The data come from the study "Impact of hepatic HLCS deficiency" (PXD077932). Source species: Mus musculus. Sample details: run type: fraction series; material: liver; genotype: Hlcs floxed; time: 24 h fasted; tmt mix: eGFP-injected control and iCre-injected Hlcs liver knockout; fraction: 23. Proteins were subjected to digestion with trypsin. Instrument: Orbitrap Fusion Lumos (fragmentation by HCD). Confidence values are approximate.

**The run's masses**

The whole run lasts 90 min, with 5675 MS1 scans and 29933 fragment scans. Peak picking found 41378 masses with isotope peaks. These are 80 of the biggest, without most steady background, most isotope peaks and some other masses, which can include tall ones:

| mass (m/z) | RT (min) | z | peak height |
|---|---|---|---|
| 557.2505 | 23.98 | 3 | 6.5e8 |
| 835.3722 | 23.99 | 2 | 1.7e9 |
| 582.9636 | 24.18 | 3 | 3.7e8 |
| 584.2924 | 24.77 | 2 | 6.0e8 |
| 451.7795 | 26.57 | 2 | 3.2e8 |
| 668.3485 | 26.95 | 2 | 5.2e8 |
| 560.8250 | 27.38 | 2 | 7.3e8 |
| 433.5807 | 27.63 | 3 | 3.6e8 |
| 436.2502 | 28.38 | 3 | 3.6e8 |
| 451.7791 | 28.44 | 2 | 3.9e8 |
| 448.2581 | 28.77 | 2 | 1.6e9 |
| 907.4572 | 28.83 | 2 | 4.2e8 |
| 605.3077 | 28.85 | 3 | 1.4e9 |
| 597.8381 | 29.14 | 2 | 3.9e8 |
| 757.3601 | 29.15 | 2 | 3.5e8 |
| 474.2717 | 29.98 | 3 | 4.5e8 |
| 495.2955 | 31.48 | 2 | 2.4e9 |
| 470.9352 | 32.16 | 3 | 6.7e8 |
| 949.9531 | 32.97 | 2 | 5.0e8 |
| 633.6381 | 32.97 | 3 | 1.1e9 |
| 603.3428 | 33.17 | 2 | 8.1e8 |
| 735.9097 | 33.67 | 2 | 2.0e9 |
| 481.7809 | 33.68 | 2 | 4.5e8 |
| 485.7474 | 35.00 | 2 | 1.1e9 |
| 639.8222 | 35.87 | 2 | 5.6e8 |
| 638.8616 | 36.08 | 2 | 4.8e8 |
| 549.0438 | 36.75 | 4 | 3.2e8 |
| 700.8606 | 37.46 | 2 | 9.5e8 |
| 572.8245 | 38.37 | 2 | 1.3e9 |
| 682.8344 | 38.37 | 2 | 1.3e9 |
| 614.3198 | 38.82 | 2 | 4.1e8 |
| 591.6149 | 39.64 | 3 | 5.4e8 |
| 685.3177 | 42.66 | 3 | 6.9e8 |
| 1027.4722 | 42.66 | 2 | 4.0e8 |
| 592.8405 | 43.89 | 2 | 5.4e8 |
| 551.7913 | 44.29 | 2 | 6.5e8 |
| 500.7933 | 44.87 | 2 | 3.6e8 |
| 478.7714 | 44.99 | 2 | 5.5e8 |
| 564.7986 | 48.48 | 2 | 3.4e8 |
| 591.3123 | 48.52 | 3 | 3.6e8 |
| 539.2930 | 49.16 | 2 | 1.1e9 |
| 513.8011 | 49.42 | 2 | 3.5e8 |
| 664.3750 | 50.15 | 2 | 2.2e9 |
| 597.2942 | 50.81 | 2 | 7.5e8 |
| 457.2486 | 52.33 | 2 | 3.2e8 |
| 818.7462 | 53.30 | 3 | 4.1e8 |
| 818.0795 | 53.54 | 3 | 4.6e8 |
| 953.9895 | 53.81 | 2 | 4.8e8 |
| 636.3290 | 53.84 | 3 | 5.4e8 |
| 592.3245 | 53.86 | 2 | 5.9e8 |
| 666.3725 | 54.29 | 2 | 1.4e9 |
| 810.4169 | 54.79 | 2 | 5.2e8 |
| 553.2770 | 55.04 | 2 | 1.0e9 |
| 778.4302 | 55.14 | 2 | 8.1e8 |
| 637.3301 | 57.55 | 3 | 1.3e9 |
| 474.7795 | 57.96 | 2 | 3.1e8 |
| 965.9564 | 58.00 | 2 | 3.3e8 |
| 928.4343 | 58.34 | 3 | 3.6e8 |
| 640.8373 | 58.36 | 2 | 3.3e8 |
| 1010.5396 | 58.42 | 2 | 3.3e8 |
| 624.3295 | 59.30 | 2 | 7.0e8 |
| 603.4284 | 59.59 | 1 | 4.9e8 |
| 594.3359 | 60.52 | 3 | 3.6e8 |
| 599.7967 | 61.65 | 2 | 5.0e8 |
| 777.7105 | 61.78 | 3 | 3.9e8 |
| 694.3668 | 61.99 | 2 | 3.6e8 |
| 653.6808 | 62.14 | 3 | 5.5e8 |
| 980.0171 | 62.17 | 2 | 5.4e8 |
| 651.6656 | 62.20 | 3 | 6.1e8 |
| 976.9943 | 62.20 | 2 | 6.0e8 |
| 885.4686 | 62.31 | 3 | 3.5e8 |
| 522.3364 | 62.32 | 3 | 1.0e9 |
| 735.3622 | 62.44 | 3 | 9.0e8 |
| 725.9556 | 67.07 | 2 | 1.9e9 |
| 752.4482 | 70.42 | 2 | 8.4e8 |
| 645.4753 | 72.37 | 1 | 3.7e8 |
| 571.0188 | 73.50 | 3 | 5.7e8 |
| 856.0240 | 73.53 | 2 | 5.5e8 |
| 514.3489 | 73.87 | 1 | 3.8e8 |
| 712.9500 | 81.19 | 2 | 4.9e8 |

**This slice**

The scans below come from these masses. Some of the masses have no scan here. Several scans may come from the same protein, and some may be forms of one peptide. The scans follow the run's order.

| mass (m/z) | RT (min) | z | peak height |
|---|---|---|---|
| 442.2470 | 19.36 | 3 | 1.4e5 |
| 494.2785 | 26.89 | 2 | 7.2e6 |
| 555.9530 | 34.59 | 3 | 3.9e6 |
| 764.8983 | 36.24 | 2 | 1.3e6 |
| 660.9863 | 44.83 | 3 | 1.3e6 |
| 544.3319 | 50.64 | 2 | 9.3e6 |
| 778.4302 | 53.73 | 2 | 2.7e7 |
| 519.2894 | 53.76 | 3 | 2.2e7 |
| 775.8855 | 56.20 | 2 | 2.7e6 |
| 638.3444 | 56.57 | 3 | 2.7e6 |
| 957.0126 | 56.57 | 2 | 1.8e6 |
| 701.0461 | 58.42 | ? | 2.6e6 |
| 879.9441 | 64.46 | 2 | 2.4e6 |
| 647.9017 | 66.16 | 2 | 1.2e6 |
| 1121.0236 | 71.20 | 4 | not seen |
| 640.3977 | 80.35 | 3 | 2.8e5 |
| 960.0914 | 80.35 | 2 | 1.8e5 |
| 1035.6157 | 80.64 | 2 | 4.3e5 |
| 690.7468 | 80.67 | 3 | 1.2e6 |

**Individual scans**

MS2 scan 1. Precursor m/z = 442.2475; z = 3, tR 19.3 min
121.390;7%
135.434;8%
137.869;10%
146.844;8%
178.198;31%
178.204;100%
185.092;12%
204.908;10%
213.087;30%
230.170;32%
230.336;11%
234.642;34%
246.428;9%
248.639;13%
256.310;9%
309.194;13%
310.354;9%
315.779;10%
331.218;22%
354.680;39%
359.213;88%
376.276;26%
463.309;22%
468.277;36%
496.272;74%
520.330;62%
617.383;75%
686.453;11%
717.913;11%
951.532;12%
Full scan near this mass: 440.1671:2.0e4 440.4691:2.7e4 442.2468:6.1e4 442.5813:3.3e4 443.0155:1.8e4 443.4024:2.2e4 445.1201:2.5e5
What it could be:
* (tmt)-EHPDPGSK(tmt) (confidence 99%)
Explained peaks: 185.092 internal PD-CO, 213.087 internal PD, 230.170 whole tag, 248.639 b2++, 309.194 y4++, 331.218 a1, 354.680 b4++, 359.213 b1, 376.276 y1, 463.309 y2, 468.277 a2, 496.272 b2, 520.330 y3, 617.383 y4

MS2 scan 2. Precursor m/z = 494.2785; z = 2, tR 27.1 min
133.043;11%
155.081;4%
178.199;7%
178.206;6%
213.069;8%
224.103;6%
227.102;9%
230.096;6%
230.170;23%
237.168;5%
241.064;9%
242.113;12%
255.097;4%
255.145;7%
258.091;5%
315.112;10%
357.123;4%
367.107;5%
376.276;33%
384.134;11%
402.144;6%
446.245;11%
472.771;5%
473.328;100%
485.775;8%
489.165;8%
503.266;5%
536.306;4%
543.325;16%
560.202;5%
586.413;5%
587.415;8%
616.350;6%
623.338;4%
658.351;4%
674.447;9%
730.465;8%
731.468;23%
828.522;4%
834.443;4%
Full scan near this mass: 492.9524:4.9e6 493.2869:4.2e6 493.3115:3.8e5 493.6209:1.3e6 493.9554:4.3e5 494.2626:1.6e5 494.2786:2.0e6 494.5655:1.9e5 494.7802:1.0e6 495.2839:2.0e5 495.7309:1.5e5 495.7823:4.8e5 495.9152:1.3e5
What it could be:
* C(cam)PGSLPK(tmt) (confidence 98%)
Explained peaks: 133.043 a1, 155.081 internal PG, 224.103 internal PGS-H2O, 230.096 a2, 230.170 whole tag, 242.113 internal PGS, 258.091 b2, 315.112 b3, 376.276 y1, 384.134 b4-H2O, 402.144 b4, 473.328 y2, 586.413 y3, 730.465 y5

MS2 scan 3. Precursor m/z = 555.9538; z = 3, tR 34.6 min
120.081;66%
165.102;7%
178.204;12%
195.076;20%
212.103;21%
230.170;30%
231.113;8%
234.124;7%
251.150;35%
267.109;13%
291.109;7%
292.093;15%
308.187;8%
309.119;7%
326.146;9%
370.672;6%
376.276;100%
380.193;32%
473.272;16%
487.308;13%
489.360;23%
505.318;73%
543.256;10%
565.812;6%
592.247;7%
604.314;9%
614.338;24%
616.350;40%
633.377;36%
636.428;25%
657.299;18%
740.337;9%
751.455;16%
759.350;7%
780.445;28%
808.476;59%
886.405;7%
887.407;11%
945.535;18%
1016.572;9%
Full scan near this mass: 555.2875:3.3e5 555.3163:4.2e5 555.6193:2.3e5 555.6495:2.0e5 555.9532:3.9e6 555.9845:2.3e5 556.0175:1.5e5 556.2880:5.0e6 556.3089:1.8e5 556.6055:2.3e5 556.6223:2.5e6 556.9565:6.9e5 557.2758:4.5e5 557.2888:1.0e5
What it could be:
* LHEYNTQFQEK(tmt) (confidence 99%)
Explained peaks: 120.081 immonium F, 230.170 whole tag, 251.150 b2, 267.109 internal HE, 308.187 y3-H2O++, 370.672 b6-H2O++, 376.276 y1, 380.193 b3, 487.308 y2-H2O, 505.318 y2, 543.256 b4, 616.350 y3-NH3, 633.377 y3, 657.299 b5, 740.337 b6-H2O, 780.445 y4, 886.405 b7

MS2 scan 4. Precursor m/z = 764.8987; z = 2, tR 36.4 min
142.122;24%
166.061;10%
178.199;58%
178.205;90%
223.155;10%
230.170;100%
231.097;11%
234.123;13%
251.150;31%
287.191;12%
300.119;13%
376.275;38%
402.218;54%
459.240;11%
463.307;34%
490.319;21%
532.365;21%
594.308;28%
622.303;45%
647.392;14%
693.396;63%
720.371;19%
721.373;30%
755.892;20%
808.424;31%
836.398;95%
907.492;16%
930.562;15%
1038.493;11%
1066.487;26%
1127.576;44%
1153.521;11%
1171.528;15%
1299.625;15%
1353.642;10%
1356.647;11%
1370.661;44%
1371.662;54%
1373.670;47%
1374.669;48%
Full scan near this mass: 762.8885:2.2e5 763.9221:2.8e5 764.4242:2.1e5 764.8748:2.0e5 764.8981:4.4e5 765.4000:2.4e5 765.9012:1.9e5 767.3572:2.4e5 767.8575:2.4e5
What it could be:
* (tmt)-GDGYVDTESK(tmt) (confidence 99%)
Explained peaks: 230.170 whole tag, 231.097 internal TE, 287.191 b1, 376.275 y1, 402.218 b2, 459.240 b3, 463.307 y2, 594.308 a4, 622.303 b4, 693.396 y4, 721.373 b5, 755.892 prec-H2O++, 808.424 y5, 836.398 b6, 907.492 y6, 1038.493 a8, 1066.487 b8, 1127.576 y8, 1153.521 b9

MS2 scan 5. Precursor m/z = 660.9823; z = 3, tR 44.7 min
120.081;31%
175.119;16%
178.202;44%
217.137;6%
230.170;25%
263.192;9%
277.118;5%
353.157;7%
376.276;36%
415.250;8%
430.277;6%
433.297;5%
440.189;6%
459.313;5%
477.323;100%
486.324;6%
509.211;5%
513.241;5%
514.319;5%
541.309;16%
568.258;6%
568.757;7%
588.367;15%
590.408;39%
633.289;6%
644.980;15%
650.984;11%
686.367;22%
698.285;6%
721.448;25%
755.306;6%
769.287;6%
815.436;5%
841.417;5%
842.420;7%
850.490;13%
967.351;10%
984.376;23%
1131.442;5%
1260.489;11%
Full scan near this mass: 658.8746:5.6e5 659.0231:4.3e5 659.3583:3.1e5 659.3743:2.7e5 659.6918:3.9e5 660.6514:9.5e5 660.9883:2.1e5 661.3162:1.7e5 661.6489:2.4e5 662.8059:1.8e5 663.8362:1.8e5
What it could be:
* SQHSSGNGNDFEMITK(tmt) (confidence 99%)
Explained peaks: 120.081 immonium F, 230.170 whole tag, 277.118 internal FE, 353.157 b3, 376.276 y1, 440.189 b4, 459.313 y2-H2O, 477.323 y2, 509.211 b5-H2O, 590.408 y3, 698.285 b7, 721.448 y4, 755.306 b8, 850.490 y5, 967.351 b10-NH3, 984.376 b10, 1131.442 b11, 1260.489 b12

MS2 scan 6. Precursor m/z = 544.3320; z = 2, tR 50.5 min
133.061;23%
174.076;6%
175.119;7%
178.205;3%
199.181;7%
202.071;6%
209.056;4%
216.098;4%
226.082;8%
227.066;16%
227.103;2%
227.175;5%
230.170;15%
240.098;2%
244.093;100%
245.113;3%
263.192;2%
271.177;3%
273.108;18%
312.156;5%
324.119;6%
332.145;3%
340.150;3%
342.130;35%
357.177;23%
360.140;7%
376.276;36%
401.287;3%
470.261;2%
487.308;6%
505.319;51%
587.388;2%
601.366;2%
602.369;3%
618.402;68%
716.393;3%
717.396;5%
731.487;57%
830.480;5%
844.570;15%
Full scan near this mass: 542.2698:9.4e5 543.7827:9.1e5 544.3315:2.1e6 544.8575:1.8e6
What it could be:
* DQLLLEK(tmt) (confidence 80%)
* DQILLEK(tmt) (confidence 20%)
Explained peaks (first sequence): 199.181 internal LL-CO, 216.098 a2, 226.082 b2-H2O, 227.066 b2-NH3, 227.175 internal LL, 230.170 whole tag, 244.093 b2, 340.150 b3-NH3, 357.177 b3, 376.276 y1, 470.261 b4, 487.308 y2-H2O, 505.319 y2, 618.402 y3, 731.487 y4, 844.570 y5

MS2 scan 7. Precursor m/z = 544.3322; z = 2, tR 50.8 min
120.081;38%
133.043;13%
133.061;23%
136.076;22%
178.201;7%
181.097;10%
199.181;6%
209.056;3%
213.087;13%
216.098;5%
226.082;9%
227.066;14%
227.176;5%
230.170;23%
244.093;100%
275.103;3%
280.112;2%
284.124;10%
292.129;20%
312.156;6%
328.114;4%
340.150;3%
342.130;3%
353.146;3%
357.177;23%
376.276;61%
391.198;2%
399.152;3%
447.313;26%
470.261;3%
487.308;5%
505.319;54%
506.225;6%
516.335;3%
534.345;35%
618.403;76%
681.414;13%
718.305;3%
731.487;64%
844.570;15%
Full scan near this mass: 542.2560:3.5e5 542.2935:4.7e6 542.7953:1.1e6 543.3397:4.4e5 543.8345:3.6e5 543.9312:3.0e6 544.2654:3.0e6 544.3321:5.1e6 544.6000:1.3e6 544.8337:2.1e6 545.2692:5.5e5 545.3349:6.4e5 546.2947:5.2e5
What it could be:
* DQLLLEK(tmt) (confidence 80%)
* DQILLEK(tmt) (confidence 20%)
Explained peaks (first sequence): 199.181 internal LL-CO, 216.098 a2, 226.082 b2-H2O, 227.066 b2-NH3, 227.176 internal LL, 230.170 whole tag, 244.093 b2, 340.150 b3-NH3, 357.177 b3, 376.276 y1, 470.261 b4, 487.308 y2-H2O, 505.319 y2, 618.403 y3, 731.487 y4, 844.570 y5

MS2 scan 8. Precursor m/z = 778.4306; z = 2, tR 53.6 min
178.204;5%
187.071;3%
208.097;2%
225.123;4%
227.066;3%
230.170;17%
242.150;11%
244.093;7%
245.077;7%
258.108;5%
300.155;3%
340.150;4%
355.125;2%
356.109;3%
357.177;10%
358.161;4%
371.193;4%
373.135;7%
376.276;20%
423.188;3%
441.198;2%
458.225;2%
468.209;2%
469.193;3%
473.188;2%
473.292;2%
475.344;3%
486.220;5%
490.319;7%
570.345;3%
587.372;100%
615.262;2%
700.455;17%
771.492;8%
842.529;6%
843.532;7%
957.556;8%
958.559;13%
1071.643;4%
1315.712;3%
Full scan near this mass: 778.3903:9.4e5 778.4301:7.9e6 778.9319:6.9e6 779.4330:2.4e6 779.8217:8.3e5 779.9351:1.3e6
What it could be:
* LQDEIDAALPNK(tmt) (confidence 99%)
Explained peaks: 187.071 internal DA, 225.123 b2-NH3, 227.066 internal DE-H2O, 230.170 whole tag, 242.150 b2, 244.093 internal QD, 245.077 internal DE, 258.108 internal DAA, 300.155 internal IDA, 340.150 b3-NH3, 355.125 internal QDE-H2O, 357.177 b3, 358.161 internal DEI, 371.193 internal IDAA, 373.135 internal QDE, 376.276 y1, 458.225 a4, 468.209 b4-H2O, 469.193 b4-NH3, 473.188 internal DEID, 473.292 y2-NH3, 486.220 b4, 490.319 y2, 570.345 y3-NH3, 587.372 y3, 700.455 y4, 771.492 y5, 842.529 y6, 843.532 y6 iso1, 957.556 y7

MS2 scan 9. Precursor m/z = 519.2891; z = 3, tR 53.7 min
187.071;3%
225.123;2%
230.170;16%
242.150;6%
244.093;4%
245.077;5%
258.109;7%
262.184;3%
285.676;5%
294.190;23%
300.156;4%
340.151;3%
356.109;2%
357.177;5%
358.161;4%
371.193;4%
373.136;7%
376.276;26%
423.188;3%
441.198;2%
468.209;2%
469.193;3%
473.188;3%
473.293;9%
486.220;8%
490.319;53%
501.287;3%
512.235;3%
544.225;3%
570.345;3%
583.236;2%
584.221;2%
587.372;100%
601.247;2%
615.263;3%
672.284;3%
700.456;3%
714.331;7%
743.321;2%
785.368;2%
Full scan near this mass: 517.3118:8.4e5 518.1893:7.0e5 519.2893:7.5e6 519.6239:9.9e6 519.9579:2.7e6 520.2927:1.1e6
The same neutral mass as scan 8, in a different charge state and at about the same time. Shared peaks include that scan's b2, b3, b4, y1, y2, y3 and y4.
What it could be:
* LQDEIDAALPNK(tmt) (confidence 98%)
Explained peaks: 187.071 internal DA, 225.123 b2-NH3, 230.170 whole tag, 242.150 b2, 244.093 internal QD, 245.077 internal DE, 258.109 internal DAA, 285.676 y3-NH3++, 294.190 y3++, 300.156 internal IDA, 340.151 b3-NH3, 357.177 b3, 358.161 internal DEI, 371.193 internal IDAA, 373.136 internal QDE, 376.276 y1, 468.209 b4-H2O, 469.193 b4-NH3, 473.188 internal DEID, 473.293 y2-NH3, 486.220 b4, 490.319 y2, 570.345 y3-NH3, 587.372 y3, 700.456 y4, 714.331 b6, 785.368 b7

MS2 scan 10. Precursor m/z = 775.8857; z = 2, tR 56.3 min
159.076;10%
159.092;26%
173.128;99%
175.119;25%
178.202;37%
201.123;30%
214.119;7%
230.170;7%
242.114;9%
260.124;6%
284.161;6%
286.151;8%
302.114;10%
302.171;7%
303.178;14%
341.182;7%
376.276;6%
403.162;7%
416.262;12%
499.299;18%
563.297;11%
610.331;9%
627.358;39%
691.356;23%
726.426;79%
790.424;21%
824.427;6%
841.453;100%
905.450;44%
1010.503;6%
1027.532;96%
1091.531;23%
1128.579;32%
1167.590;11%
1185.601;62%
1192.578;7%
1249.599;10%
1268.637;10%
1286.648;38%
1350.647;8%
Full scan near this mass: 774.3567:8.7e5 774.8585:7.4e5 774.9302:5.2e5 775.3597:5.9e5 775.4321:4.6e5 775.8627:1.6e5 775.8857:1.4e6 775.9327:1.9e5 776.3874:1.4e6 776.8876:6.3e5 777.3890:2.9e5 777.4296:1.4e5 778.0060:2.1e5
What it could be:
* SLTGTWDVQM(ox)LQR (confidence 99%)
Explained peaks: 159.092 immonium W, 173.128 a2, 175.119 y1, 201.123 b2, 242.114 internal TGT-H2O, 260.124 internal TGT, 284.161 b3-H2O, 286.151 y2-NH3, 302.171 b3, 303.178 y2, 341.182 b4-H2O, 403.162 internal TWD, 416.262 y3, 499.299 y4-CH4SO, 563.297 y4, 627.358 y5-CH4SO, 691.356 y5, 726.426 y6-CH4SO, 790.424 y6, 841.453 y7-CH4SO, 905.450 y7, 1027.532 y8-CH4SO, 1091.531 y8, 1128.579 y9-CH4SO, 1185.601 y10-CH4SO, 1192.578 y9, 1249.599 y10, 1286.648 y11-CH4SO, 1350.647 y11

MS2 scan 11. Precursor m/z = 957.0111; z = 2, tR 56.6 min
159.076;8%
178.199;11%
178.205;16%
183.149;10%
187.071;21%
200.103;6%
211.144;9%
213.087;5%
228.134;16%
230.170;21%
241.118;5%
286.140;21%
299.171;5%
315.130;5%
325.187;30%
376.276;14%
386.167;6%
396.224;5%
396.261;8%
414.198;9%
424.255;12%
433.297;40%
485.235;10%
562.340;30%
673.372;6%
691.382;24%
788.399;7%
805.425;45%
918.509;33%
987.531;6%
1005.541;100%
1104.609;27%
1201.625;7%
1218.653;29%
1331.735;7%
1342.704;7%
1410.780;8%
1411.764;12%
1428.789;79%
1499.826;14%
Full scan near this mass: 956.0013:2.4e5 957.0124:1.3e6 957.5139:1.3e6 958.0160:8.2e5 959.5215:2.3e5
What it could be:
* DAVQAPLNVSLNEEGK(tmt) (confidence 99%)
Explained peaks: 159.076 a2, 183.149 internal PL-CO, 187.071 b2, 200.103 internal QA, 211.144 internal PL, 228.134 internal VQ, 230.170 whole tag, 286.140 b3, 299.171 internal AVQ, 325.187 internal PLN, 376.276 y1, 396.224 internal VQAP, 414.198 b4, 424.255 internal PLNV, 433.297 y2, 485.235 b5, 562.340 y3, 673.372 y4-H2O, 691.382 y4, 788.399 y5-NH3, 805.425 y5, 918.509 y6, 987.531 y7-H2O, 1005.541 y7, 1104.609 y8, 1201.625 y9-NH3, 1218.653 y9, 1331.735 y10, 1410.780 y11-H2O, 1411.764 y11-NH3, 1428.789 y11, 1499.826 y12

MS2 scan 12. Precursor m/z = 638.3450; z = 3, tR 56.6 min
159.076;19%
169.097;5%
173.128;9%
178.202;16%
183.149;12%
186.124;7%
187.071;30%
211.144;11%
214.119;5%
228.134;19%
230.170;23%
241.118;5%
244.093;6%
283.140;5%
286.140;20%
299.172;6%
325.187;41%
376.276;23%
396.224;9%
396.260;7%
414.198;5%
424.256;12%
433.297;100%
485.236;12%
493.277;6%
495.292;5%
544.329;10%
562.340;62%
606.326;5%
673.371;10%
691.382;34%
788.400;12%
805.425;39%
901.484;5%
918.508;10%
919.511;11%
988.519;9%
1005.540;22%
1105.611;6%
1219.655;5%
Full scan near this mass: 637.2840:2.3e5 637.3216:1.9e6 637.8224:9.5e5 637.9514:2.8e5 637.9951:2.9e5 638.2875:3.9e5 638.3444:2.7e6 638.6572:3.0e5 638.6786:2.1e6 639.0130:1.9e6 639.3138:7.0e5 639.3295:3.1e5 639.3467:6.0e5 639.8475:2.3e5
Same neutral mass as scan 11, at another charge and at about the same time. Shared peaks include that scan's b5, y1, y2, y3, y4, y5, y6 and y7.
What it could be:
* DAVQAPLNVSLNEEGK(tmt) (confidence 99%)
Explained peaks: 159.076 a2, 169.097 internal AP, 183.149 internal PL-CO, 186.124 internal NV-CO, 187.071 b2, 211.144 internal PL, 214.119 internal NV, 228.134 internal VQ, 230.170 whole tag, 244.093 internal NE, 286.140 b3, 299.172 internal AVQ, 325.187 internal PLN, 376.276 y1, 396.224 internal VQAP, 414.198 b4, 424.256 internal PLNV, 433.297 y2, 485.236 b5, 544.329 y3-H2O, 562.340 y3, 673.371 y4-H2O, 691.382 y4, 788.400 y5-NH3, 805.425 y5, 901.484 y6-NH3, 918.508 y6, 919.511 y6 iso1, 988.519 y7-NH3, 1005.540 y7

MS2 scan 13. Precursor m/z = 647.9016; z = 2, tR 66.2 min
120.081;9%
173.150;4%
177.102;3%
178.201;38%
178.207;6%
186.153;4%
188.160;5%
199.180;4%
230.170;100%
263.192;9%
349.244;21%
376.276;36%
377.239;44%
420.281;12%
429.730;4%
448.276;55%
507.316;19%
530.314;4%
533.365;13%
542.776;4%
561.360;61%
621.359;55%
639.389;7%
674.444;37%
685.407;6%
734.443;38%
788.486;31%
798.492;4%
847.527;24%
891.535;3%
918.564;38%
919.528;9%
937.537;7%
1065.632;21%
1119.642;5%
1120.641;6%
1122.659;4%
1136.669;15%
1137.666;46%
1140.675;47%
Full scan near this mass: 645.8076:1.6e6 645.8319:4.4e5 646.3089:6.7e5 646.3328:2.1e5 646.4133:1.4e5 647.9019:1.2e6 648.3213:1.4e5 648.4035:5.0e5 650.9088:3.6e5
What it could be:
* (tmt)-FALINMK(tmt) (confidence 99%)
Explained peaks: 120.081 immonium F, 230.170 whole tag, 349.244 a1, 376.276 y1, 377.239 b1, 420.281 a2, 448.276 b2, 507.316 y2, 533.365 a3, 561.360 b3, 621.359 y3, 639.389 prec-NH3++, 674.444 b4, 734.443 y4, 788.486 b5, 847.527 y5, 891.535 a6, 918.564 y6, 919.528 b6

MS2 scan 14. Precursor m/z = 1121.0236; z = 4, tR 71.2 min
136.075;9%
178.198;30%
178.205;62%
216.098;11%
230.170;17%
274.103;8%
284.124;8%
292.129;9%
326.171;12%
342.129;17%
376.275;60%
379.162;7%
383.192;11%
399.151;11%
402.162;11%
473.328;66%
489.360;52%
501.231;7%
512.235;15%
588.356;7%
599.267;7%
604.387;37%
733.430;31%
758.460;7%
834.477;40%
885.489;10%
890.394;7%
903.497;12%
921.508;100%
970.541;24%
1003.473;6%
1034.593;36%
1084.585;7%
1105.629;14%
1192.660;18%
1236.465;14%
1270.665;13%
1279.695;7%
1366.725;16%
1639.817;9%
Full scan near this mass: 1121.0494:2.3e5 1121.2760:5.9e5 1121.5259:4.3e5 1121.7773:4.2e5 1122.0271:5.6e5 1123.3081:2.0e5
What it could be:
* NTADVEESADGM(ox)ILGPEDLSYQLYDVSGESSSAISTEDLK(tmt) (confidence 90%)
Explained peaks: 136.075 immonium Y, 216.098 b2, 230.170 whole tag, 274.103 internal SAD, 284.124 internal GPE, 292.129 internal YQ, 342.129 internal PED, 376.275 y1, 379.162 internal SYQ, 399.151 internal GPED, 402.162 b4, 489.360 y2, 501.231 b5, 604.387 y3, 733.430 y4, 834.477 y5, 903.497 y6-H2O, 921.508 y6, 1034.593 y7, 1105.629 y8, 1192.660 y9, 1236.465 b12, 1279.695 y10, 1366.725 y11, 1639.817 y14

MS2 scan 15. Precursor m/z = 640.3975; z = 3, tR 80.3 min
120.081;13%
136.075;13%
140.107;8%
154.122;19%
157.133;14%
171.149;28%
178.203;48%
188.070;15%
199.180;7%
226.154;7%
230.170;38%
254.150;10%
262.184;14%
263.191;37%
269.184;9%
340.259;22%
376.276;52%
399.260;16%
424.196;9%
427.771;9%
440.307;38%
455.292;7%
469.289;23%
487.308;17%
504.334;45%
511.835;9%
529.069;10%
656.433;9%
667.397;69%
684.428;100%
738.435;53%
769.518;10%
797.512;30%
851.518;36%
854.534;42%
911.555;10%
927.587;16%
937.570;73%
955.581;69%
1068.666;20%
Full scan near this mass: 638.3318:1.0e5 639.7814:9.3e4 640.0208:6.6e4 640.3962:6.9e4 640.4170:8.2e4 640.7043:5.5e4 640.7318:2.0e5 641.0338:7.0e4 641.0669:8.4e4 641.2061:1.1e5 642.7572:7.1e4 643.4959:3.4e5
What it could be:
* (tmt)-PLPFLGTILAYQK(tmt) (confidence 99%)
Explained peaks: 120.081 immonium F, 136.075 immonium Y, 230.170 whole tag, 376.276 y1, 399.260 internal TILA, 440.307 b2, 487.308 y2-NH3, 504.334 y2, 656.433 a4, 667.397 y3, 684.428 b4, 738.435 y4, 769.518 a5, 797.512 b5, 851.518 y5, 854.534 b6, 927.587 a7, 937.570 b7-H2O, 955.581 b7, 1068.666 b8

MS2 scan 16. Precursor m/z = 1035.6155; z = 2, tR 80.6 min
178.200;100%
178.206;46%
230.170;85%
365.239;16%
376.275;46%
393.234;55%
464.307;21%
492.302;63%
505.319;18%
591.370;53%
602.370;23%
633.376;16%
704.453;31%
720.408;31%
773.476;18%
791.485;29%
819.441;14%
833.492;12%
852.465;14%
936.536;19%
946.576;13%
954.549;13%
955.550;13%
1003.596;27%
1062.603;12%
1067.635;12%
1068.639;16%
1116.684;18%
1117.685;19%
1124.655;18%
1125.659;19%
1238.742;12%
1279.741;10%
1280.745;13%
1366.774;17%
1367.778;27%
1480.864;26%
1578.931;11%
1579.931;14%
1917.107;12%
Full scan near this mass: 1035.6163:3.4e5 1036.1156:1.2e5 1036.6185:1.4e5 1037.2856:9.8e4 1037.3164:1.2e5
What it could be:
* (tmt)-YVVLSYLGLLSQEK(tmt) (confidence 99%)
Explained peaks: 230.170 whole tag, 365.239 a1, 376.275 y1, 393.234 b1, 464.307 a2, 492.302 b2, 505.319 y2, 591.370 b3, 633.376 y3, 704.453 b4, 720.408 y4, 773.476 b5-H2O, 791.485 b5, 833.492 y5, 936.536 b6-H2O, 946.576 y6, 954.549 b6, 955.550 b6 iso1, 1003.596 y7, 1067.635 b7, 1068.639 b7 iso1, 1116.684 y8, 1117.685 y8 iso1, 1124.655 b8, 1125.659 b8 iso1, 1279.741 y9, 1280.745 y9 iso1, 1366.774 y10, 1367.778 y10 iso1, 1578.931 y12, 1579.931 y12 iso1

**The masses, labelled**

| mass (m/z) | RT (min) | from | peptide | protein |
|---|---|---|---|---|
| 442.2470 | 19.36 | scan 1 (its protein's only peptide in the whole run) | (tmt)-EHPDPGSK(tmt) | Ash2l (rests on one peptide) |
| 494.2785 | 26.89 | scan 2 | C(cam)PGSLPK(tmt) | Hgd |
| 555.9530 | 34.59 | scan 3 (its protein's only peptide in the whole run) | LHEYNTQFQEK(tmt) | Pik3r1 (rests on one peptide) |
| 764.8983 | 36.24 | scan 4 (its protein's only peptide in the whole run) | (tmt)-GDGYVDTESK(tmt) | Selenow (rests on one peptide) |
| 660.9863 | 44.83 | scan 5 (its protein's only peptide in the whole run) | SQHSSGNGNDFEMITK(tmt) | Sec62 (rests on one peptide) |
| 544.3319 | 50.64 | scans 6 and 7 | DQLLLEK(tmt) (I or L uncertain) | Tpr (or a close relative) |
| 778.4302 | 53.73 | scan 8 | LQDEIDAALPNK(tmt) | Cyp3a13 |
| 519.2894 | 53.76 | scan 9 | LQDEIDAALPNK(tmt) | Cyp3a13 |
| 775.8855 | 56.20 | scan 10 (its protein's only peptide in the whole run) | SLTGTWDVQM(ox)LQR | Man2b2 (rests on one peptide) |
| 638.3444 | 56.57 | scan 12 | DAVQAPLNVSLNEEGK(tmt) | Tpr |
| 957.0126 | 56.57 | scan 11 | DAVQAPLNVSLNEEGK(tmt) | Tpr |
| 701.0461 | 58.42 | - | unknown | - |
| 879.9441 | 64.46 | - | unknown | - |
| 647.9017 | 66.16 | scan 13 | (tmt)-FALINMK(tmt) | Cyp3a13 |
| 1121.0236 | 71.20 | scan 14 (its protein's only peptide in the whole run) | NTADVEESADGM(ox)ILGPEDLSYQLYDVSGESSSAISTEDLK(tmt) | Larp4 (rests on one peptide) |
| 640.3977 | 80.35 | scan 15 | (tmt)-PLPFLGTILAYQK(tmt) | Cyp3a13 |
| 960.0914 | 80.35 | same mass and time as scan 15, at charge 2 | (tmt)-PLPFLGTILAYQK(tmt) | Cyp3a13 |
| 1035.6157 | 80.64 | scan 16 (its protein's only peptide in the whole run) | (tmt)-YVVLSYLGLLSQEK(tmt) | Bcl2l13 (rests on one peptide) |
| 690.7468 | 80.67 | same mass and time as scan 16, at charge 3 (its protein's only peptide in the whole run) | (tmt)-YVVLSYLGLLSQEK(tmt) | Bcl2l13 (rests on one peptide) |

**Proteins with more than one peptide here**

- Scans 6, 7, 11 and 12: 2 peptides of Nucleoprotein TPR (Tpr, F6ZDS4). These scans cover residues 481-487 and 1250-1265 of its 2431 residues. 1 of the peptides could also come from a close relative.
- Scans 8, 9, 13 and 15: 3 peptides of Cytochrome P450 3A13 (Cyp3a13, Q64464). These scans cover residues 43-55, 331-342 and 447-453 of its 503 residues.